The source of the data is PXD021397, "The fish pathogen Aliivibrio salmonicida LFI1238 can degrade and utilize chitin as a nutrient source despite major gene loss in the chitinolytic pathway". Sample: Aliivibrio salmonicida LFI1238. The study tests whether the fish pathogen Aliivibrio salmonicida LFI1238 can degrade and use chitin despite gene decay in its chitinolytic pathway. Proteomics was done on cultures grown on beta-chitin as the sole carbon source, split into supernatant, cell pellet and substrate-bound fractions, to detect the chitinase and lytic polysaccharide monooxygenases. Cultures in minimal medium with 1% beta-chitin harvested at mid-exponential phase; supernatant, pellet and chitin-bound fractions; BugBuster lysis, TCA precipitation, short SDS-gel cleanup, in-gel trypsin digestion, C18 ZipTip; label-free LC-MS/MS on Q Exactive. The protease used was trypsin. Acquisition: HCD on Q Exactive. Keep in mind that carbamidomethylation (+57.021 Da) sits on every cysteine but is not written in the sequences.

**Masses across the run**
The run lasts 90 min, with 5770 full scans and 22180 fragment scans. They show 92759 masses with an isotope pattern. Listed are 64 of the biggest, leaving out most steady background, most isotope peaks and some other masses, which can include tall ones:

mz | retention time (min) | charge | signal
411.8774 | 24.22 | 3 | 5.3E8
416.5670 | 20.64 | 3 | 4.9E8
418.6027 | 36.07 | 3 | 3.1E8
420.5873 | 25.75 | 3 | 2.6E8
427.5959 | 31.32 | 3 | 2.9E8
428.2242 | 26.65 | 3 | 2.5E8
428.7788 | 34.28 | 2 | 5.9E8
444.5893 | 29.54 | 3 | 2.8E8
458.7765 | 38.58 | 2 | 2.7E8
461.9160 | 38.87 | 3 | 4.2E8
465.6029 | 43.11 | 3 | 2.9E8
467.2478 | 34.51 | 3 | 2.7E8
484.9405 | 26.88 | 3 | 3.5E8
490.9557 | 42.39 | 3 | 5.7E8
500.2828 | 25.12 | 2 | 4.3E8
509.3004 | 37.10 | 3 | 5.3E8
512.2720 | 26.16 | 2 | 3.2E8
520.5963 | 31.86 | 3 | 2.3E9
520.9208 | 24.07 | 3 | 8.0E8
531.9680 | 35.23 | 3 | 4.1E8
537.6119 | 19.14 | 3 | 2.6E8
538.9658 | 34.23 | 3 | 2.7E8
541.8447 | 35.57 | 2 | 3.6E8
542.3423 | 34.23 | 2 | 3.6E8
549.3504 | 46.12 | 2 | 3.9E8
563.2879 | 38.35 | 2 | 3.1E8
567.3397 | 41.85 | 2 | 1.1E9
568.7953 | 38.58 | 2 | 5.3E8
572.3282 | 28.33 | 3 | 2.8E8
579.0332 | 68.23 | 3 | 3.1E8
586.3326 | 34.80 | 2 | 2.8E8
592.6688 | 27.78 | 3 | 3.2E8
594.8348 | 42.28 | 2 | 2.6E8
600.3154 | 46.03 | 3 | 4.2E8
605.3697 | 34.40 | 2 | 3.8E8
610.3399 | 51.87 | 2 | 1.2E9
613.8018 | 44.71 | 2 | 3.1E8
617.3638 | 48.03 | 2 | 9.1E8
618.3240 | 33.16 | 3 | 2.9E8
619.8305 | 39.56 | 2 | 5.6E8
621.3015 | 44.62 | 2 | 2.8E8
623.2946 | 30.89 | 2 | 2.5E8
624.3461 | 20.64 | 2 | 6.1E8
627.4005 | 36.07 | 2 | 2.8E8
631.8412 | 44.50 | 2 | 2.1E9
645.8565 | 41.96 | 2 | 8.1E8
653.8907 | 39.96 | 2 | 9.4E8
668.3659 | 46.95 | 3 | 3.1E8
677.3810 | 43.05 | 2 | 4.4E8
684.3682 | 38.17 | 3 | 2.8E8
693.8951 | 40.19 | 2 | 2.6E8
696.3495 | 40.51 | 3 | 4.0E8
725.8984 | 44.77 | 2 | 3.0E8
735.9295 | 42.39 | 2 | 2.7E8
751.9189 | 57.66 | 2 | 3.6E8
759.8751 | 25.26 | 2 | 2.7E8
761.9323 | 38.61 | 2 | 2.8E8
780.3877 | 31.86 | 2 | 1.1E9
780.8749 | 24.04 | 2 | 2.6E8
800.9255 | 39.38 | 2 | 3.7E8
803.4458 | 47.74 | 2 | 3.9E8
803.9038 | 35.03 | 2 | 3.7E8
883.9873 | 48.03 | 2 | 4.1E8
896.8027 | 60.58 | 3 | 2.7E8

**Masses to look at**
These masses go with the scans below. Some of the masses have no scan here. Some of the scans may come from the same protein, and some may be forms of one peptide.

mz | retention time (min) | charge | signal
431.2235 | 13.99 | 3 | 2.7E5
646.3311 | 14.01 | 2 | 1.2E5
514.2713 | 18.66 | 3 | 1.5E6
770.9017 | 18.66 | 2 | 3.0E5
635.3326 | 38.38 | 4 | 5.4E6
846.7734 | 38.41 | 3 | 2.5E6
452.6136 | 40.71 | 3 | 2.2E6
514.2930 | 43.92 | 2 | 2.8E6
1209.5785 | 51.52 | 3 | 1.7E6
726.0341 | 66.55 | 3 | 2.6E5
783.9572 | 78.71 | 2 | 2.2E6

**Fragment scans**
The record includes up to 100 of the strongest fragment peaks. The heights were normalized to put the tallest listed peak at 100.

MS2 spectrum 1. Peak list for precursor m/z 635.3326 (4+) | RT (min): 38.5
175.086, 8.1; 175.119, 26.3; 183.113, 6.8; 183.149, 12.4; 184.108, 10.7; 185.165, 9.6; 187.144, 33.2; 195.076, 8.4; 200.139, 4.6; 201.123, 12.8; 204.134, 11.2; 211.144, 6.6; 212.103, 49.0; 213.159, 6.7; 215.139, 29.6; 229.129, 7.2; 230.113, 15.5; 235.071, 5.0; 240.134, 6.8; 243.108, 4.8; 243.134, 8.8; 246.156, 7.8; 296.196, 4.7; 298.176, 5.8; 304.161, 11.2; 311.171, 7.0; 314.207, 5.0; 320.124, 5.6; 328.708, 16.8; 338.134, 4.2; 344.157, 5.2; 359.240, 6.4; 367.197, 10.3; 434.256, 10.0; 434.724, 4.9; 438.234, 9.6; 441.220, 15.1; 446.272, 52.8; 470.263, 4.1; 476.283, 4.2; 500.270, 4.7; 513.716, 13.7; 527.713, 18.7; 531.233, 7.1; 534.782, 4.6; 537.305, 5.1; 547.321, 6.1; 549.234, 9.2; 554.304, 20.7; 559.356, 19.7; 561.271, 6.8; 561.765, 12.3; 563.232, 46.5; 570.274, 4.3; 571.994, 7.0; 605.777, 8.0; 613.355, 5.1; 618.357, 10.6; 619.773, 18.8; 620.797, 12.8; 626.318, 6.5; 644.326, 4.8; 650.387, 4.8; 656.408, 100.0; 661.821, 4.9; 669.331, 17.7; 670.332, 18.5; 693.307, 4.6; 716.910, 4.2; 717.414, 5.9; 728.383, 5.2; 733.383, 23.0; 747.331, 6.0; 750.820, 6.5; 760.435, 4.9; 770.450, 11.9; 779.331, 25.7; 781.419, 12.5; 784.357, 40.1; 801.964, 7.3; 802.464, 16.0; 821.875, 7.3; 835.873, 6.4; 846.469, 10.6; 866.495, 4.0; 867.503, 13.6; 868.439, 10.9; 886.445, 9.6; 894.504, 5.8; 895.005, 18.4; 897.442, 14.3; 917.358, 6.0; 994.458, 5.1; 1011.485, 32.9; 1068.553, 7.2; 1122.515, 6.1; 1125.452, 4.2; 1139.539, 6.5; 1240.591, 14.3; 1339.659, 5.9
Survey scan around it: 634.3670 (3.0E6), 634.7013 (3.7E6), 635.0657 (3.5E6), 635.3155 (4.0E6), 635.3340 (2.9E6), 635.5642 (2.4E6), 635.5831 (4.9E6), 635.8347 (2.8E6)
Peaks accounted for: 175.119 (y1), 215.139 (a2), 243.134 (b2), 296.196 (internal VTI-H2O), 298.176 (b5-H2O^2), 304.161 (y2), 314.207 (internal VTI), 344.157 (internal TQN), 434.724 (b8-H2O^2), 441.220 (y3), 500.270 (b4), 534.782 (b10-H2O^2), 554.304 (y4), 561.271 (y9-H2O^2), 561.765 (y9-NH3^2), 570.274 (y9^2), 613.355 (b5), 620.797 (y10^2), 661.821 (y11-NH3^2), 669.331 (y5), 670.332 (y11^2), 728.383 (b6), 784.357 (y6), 868.439 (b8-H2O), 886.445 (b8), 897.442 (y7), 994.458 (y8-NH3), 1011.485 (y8), 1068.553 (b10-H2O), 1122.515 (y9-NH3), 1139.539 (y9), 1240.591 (y10), 1339.659 (y11)
Putative peptide: LEKELDGTVTIVTQNIDDLHER
Certainty: very high
Other possibilities: none in contention
Source protein: NAD-dependent protein deacylase (npdA, B6ELV2)

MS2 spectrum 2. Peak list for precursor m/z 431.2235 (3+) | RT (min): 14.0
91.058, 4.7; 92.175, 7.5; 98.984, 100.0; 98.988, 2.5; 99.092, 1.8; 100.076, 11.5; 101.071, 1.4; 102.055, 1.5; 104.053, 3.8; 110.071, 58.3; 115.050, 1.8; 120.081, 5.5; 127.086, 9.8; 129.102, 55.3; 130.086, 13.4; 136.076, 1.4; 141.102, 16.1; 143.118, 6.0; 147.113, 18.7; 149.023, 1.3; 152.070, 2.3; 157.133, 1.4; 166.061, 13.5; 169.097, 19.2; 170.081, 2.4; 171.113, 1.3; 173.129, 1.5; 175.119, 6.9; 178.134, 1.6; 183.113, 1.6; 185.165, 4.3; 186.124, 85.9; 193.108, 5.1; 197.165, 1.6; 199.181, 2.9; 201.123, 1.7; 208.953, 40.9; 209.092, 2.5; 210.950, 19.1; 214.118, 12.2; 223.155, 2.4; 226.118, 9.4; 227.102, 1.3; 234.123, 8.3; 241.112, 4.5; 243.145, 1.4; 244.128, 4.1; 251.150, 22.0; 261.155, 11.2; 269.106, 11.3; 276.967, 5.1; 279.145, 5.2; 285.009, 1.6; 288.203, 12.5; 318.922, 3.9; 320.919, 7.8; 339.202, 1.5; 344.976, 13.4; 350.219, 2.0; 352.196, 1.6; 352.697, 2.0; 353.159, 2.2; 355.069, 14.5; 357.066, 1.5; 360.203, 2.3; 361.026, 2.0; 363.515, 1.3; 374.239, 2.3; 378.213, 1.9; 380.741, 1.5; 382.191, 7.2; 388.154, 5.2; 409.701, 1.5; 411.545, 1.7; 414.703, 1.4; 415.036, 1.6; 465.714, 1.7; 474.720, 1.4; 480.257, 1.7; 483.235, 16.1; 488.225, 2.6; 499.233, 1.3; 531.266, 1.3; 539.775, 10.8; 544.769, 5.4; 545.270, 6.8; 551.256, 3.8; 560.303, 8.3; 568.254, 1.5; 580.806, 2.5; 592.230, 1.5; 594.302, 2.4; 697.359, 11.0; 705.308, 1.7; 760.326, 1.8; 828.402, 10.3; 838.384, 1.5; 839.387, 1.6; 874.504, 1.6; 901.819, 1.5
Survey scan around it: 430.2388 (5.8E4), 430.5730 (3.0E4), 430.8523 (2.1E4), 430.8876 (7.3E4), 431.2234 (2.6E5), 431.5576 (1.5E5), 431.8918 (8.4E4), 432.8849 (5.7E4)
Peaks accounted for: 102.055 (Imm-E), 104.053 (Imm-M), 110.071 (Imm-H), 129.102 (y1-H2O), 130.086 (y1-NH3), 147.113 (y1), 186.124 (a2), 214.118 (b2), 243.145 (y2-H2O), 244.128 (y2-NH3), 261.155 (y2), 350.219 (internal VIH), 374.239 (y3), 382.191 (internal IHM), 414.703 (y7^2), 474.720 (y8-NH3^2), 483.235 (y8^2), 531.266 (y9-NH3^2), 539.775 (y9^2), 560.303 (y5), 697.359 (y6), 828.402 (y7)
Putative peptide: NVIHMHGELNK
Certainty: very high
Other possibilities: none in contention
Source protein: NAD-dependent protein deacylase (npdA, B6ELV2)

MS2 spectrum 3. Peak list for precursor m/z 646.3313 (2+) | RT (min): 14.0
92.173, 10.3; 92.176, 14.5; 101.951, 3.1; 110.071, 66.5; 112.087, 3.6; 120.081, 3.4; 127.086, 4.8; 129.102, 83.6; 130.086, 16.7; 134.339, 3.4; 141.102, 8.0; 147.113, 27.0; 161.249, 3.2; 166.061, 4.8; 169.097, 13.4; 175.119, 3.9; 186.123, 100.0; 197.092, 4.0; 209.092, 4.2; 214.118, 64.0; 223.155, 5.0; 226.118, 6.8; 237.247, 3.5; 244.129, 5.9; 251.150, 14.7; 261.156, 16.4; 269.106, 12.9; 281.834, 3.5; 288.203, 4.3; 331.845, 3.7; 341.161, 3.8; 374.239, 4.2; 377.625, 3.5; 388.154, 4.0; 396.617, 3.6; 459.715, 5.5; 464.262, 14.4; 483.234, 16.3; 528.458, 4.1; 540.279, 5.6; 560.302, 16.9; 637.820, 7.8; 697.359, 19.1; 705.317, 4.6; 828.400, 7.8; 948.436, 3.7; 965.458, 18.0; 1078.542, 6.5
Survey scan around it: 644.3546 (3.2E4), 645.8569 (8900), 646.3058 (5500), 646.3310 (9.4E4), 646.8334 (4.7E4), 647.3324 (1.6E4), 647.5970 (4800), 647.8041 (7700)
Same neutral mass as scan 2, at another charge and at about the same time. Recurring here: that scan's b2, y1, y2, y3, y5, y6, y7 and y8^2.
Peaks accounted for: 110.071 (Imm-H), 129.102 (y1-H2O), 130.086 (y1-NH3), 147.113 (y1), 186.123 (a2), 197.092 (b2-NH3), 214.118 (b2), 223.155 (internal IH-CO), 244.129 (y2-NH3), 251.150 (internal IH), 261.156 (y2), 269.106 (internal HM), 374.239 (y3), 459.715 (b8^2), 464.262 (b4), 483.234 (y8^2), 560.302 (y5), 637.820 (precursor-NH3^2), 697.359 (y6), 828.400 (y7), 948.436 (y8-NH3), 965.458 (y8), 1078.542 (y9)
Putative peptide: NVIHMHGELNK
Certainty: very high
Other possibilities: none in contention
Source protein: NAD-dependent protein deacylase (npdA, B6ELV2)

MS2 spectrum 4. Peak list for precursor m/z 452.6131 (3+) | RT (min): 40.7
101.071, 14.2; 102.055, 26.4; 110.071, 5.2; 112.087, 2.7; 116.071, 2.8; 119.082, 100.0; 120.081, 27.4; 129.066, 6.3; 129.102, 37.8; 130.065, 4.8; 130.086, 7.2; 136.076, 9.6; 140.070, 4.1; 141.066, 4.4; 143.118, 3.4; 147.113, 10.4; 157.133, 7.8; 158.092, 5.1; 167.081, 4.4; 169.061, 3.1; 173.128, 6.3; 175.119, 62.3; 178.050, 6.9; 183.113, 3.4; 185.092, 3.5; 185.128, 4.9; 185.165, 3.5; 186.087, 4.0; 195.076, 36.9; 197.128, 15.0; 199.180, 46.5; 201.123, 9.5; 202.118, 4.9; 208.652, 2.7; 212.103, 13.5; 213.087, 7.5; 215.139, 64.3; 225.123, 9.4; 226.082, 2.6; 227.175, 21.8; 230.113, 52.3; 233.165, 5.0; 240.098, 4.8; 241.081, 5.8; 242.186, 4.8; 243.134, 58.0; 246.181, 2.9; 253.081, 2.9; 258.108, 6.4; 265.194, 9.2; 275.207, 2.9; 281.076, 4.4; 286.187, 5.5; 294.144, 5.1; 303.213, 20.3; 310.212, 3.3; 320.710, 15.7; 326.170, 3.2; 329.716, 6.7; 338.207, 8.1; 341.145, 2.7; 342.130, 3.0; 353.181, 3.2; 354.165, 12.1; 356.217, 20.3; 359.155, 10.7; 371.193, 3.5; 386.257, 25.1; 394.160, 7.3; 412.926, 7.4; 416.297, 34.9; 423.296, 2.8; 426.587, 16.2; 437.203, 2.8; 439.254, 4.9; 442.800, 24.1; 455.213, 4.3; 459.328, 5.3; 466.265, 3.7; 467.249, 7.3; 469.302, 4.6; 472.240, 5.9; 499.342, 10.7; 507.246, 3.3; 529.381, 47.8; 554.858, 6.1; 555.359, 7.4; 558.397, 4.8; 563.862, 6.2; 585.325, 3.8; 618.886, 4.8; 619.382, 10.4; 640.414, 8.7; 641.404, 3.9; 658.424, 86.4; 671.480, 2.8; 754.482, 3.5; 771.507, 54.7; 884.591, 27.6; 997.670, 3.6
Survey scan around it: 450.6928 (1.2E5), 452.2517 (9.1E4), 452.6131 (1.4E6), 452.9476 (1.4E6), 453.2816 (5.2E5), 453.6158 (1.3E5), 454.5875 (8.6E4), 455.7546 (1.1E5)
Peaks accounted for: 101.071 (Imm-Q), 102.055 (Imm-E), 112.087 (Imm-R-NH3), 158.092 (y1-NH3), 175.119 (y1), 199.180 (internal LL-CO), 202.118 (a2), 208.652 (y3^2), 212.103 (b2-H2O), 213.087 (b2-NH3), 215.139 (internal EL-CO), 225.123 (internal EL-H2O), 227.175 (internal LL), 230.113 (b2), 240.098 (internal QE-H2O), 242.186 (internal LK), 243.134 (internal EL), 258.108 (internal QE), 265.194 (y4^2), 286.187 (y2-NH3), 303.213 (y2), 320.710 (y5-H2O^2), 329.716 (y5^2), 338.207 (internal ELL-H2O), 341.145 (b3-H2O), 342.130 (b3-NH3), 353.181 (internal QEL-H2O), 356.217 (internal ELL), 359.155 (b3), 371.193 (internal QEL), 386.257 (y6^2), 416.297 (y3), 442.800 (y7^2), 455.213 (b4-NH3), 469.302 (internal ELLI), 472.240 (b4), 499.342 (y8^2), 529.381 (y4), 554.858 (y9-H2O^2), 555.359 (y9-H2O^2 13C), 563.862 (y9^2), 585.325 (b5), 618.886 (y10-H2O^2), 619.382 (y10-NH3^2), 640.414 (y5-H2O), 641.404 (y5-NH3), 658.424 (y5), 754.482 (y6-NH3), 771.507 (y6), 884.591 (y7), 997.670 (y8)
Putative peptide: TQELLIELLKR
Certainty: very high
Other possibilities: none in contention
Source protein: HTH-type transcriptional regulator, TetR family (VSAL_I1527, B6ELA9)

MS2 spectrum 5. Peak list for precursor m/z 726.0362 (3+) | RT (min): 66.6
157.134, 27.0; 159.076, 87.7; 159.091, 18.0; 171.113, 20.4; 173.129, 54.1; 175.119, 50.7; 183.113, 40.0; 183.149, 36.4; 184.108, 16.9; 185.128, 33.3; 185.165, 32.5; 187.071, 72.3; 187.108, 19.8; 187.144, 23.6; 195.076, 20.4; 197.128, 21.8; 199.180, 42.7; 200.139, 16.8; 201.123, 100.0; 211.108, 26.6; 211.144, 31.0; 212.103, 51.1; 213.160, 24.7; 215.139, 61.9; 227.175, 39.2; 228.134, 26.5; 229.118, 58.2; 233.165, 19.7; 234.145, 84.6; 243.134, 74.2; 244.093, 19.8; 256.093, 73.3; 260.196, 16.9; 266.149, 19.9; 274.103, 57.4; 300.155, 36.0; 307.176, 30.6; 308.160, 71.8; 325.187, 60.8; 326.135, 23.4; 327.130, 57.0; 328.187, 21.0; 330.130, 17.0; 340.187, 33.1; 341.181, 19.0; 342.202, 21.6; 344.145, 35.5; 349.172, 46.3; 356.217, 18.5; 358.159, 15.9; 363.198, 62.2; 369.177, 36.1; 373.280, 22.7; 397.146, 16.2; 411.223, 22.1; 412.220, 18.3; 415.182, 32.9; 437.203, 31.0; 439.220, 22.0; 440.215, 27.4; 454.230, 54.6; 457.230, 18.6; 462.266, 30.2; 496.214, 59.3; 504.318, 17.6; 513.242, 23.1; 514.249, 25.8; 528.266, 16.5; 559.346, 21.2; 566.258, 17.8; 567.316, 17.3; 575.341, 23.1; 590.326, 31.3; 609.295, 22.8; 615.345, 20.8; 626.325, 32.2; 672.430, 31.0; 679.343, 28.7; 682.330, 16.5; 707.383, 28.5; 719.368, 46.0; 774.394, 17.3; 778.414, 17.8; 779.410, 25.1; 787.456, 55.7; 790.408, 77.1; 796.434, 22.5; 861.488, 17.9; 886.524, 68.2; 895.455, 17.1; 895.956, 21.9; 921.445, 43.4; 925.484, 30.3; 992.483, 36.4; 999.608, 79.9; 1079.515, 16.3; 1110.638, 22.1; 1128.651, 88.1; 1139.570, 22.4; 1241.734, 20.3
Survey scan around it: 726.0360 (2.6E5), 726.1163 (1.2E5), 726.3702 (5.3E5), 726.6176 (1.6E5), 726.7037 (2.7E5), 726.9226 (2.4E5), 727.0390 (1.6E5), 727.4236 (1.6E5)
Peaks accounted for: 159.076 (a2), 187.071 (b2), 234.145 (y2), 256.093 (b3-H2O), 274.103 (b3), 349.172 (y3), 369.177 (b4-H2O), 575.341 (y5), 682.330 (y11^2), 774.394 (y13^2), 895.455 (y15^2), 895.956 (y15^2 13C)
Putative peptide: DASLIELAHEM[+15.9949]FLDIIDSK
Certainty: very high
Other possibilities: none in contention
Source protein: HTH-type transcriptional regulator, TetR family (VSAL_I1527, B6ELA9)
Likely also present: NPLELVDIADLLK (2+), giving 212.103 (b2), 260.196 (y2), 325.187 (b3), 373.280 (y3), 454.230 (b4), 559.346 (y5), 567.316 (b5), 672.430 (y6), 787.456 (y7), 886.524 (y8), 999.608 (y9), 1128.651 (y10), 1241.734 (y11)

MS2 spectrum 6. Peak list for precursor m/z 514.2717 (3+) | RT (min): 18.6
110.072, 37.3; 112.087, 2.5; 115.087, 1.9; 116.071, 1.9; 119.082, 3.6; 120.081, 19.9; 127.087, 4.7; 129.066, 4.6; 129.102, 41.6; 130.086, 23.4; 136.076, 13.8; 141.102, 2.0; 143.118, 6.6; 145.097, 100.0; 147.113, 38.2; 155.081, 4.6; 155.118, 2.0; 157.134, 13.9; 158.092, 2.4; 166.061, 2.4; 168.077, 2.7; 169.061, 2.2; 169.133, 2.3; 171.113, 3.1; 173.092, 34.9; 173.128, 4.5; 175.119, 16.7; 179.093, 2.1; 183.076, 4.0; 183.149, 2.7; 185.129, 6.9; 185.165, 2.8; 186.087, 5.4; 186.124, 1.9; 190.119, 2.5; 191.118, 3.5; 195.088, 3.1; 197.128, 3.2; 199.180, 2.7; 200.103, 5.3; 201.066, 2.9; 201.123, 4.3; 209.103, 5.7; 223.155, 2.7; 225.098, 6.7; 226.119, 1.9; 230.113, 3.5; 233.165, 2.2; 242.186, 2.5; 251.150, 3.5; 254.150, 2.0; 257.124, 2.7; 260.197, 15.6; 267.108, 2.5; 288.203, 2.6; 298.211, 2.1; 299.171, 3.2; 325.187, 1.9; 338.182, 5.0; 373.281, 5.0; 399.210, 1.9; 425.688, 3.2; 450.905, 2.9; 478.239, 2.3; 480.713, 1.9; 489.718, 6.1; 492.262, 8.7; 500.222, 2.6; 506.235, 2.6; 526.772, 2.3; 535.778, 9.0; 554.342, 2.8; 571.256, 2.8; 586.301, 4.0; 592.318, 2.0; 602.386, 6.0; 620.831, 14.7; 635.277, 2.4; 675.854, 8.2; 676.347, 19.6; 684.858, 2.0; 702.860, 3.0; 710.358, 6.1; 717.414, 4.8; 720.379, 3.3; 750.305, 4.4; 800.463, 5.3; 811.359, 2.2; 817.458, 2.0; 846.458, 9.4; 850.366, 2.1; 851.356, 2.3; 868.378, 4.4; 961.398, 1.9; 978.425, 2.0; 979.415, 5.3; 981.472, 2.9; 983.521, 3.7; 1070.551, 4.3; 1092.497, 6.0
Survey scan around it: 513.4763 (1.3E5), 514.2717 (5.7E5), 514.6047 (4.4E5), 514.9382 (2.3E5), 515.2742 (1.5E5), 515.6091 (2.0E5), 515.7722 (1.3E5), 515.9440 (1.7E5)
Peaks accounted for: 110.072 (Imm-H), 129.102 (y1-H2O), 130.086 (y1-NH3), 143.118 (internal GL-CO), 145.097 (a2), 147.113 (y1), 155.081 (b2-H2O), 158.092 (internal QG-CO), 171.113 (internal GL), 173.092 (b2), 173.128 (internal LS-CO), 186.087 (internal QG), 200.103 (internal AQ), 201.123 (internal LS), 225.098 (internal SH), 230.113 (internal TQ), 242.186 (y2-H2O), 257.124 (internal AQG), 260.197 (y2), 267.108 (internal HE), 299.171 (internal QGL), 338.182 (internal LSH), 373.281 (y3), 492.262 (y8^2), 526.772 (y9-H2O^2), 535.778 (y9^2), 592.318 (y10^2), 602.386 (y5), 620.831 (y11^2), 675.854 (y12-H2O^2), 676.347 (y12-NH3^2), 684.858 (y12^2), 717.414 (y6), 720.379 (y13^2), 846.458 (y7), 983.521 (y8), 1070.551 (y9)
Putative peptide: TAQGLSHEDTQLLK
Certainty: very high
Other possibilities: none in contention
Source protein: Phage shock protein B (pspB, B6ERA5)

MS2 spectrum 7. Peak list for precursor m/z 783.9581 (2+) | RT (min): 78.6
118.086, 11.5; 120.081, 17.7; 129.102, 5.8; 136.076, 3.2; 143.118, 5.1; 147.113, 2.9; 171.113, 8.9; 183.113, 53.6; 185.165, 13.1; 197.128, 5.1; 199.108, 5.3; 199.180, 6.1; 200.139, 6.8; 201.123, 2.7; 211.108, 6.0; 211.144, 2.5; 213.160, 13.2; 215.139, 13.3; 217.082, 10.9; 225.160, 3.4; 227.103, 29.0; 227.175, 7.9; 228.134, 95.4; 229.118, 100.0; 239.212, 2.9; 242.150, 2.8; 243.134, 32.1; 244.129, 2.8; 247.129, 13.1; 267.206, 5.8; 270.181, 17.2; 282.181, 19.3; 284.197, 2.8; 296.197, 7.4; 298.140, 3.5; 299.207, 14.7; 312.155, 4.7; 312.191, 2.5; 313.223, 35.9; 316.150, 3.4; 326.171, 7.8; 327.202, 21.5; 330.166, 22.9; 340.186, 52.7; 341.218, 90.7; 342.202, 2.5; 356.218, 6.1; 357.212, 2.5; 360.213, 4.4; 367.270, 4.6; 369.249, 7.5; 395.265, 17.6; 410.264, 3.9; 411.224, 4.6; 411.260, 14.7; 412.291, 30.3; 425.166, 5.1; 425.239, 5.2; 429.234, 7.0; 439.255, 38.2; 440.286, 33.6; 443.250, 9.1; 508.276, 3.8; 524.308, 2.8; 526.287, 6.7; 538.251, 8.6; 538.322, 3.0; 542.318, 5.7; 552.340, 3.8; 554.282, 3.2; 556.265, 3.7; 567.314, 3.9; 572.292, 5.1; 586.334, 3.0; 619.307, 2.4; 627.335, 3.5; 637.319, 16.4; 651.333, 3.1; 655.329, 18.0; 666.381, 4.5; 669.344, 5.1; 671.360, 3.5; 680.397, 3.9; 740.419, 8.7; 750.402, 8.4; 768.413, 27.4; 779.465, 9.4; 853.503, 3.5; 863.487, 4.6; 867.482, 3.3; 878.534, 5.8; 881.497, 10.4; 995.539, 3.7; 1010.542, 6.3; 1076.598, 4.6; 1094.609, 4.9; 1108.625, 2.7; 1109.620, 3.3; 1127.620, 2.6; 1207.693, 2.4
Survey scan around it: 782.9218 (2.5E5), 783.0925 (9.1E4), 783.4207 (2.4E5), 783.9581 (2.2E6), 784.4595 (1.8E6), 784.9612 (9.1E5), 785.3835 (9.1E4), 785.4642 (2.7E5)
Peaks accounted for: 118.086 (y1), 200.139 (a3), 228.134 (b3), 229.118 (y2-H2O), 247.129 (y2), 270.181 (internal GVL), 298.140 (internal VSE-H2O), 312.155 (internal SEL-H2O), 313.223 (a4), 316.150 (internal VSE), 326.171 (internal VPE), 330.166 (internal SEL), 340.186 (internal PEL), 341.218 (b4), 342.202 (y3-H2O), 356.218 (internal ELL), 360.213 (y3), 369.249 (internal GVLV), 412.291 (a5), 429.234 (internal ELVS), 439.255 (internal LVPE), 440.286 (b5), 443.250 (internal SELL), 526.287 (internal PELVS), 655.329 (internal PELVSE), 666.381 (b7), 671.360 (y6-H2O), 779.465 (b8), 878.534 (b9), 1076.598 (b11-H2O), 1094.609 (b11), 1127.620 (y10), 1207.693 (b12)
Putative peptide: AGVLVPELVSELLEV
Certainty: high
Other possibilities: none in contention
Source protein: NAD-dependent protein deacylase (npdA, B6ELV2)

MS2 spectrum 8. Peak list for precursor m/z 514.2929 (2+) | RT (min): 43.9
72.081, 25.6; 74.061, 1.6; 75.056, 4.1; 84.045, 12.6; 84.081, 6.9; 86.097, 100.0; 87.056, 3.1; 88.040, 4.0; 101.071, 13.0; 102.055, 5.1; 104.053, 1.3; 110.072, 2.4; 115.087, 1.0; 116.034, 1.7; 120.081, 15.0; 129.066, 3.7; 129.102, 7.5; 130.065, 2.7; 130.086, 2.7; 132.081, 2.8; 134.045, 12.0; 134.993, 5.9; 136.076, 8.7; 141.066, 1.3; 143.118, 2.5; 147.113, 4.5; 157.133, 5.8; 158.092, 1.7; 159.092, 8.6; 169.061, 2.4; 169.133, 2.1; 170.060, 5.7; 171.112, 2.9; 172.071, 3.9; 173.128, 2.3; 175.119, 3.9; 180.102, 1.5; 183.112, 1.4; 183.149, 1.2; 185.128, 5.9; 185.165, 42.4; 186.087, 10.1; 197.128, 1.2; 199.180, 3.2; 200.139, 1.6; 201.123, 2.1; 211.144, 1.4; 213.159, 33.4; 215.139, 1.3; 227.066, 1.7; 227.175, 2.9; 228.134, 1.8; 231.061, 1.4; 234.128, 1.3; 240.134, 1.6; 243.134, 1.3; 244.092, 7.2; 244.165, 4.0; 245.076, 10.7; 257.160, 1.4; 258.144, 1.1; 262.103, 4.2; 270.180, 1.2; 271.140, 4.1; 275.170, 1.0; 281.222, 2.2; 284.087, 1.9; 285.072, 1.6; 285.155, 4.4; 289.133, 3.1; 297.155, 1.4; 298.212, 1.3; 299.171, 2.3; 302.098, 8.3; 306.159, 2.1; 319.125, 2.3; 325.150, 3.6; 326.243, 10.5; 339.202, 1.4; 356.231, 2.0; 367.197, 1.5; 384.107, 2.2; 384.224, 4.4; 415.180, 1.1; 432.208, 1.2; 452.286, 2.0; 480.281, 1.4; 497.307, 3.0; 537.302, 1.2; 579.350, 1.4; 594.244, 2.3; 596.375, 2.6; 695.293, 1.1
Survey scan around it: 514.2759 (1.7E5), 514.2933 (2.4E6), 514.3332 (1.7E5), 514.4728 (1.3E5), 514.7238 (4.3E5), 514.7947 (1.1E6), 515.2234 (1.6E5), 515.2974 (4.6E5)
Peaks accounted for: no ion series assigned
Putative peptide: unassigned

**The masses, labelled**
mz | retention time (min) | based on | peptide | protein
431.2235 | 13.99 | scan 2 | NVIHMHGELNK | npdA
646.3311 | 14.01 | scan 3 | NVIHMHGELNK | npdA
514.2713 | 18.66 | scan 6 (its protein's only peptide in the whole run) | TAQGLSHEDTQLLK | pspB (rests on one peptide)
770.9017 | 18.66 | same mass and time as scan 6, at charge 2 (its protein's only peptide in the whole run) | TAQGLSHEDTQLLK | pspB (rests on one peptide)
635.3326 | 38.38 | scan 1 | LEKELDGTVTIVTQNIDDLHER | npdA
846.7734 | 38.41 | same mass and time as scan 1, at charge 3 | LEKELDGTVTIVTQNIDDLHER | npdA
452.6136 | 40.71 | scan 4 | TQELLIELLKR | HTH-type transcriptional regulator, TetR family (B6ELA9)
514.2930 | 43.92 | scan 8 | no label | -
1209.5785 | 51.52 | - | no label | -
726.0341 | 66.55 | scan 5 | DASLIELAHEM[+15.9949]FLDIIDSK | HTH-type transcriptional regulator, TetR family (B6ELA9)
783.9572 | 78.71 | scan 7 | AGVLVPELVSELLEV | npdA

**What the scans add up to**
- Scans 1, 2, 3 and 7: 3 peptides of NAD-dependent protein deacylase (npdA, B6ELV2). These scans cover residues 81-102, 107-117 and 223-237 of its 237 residues.
- Scans 4 and 5: 2 peptides of HTH-type transcriptional regulator, TetR family (VSAL_I1527, B6ELA9). These scans cover residues 128-138 and 167-185 of its 185 residues.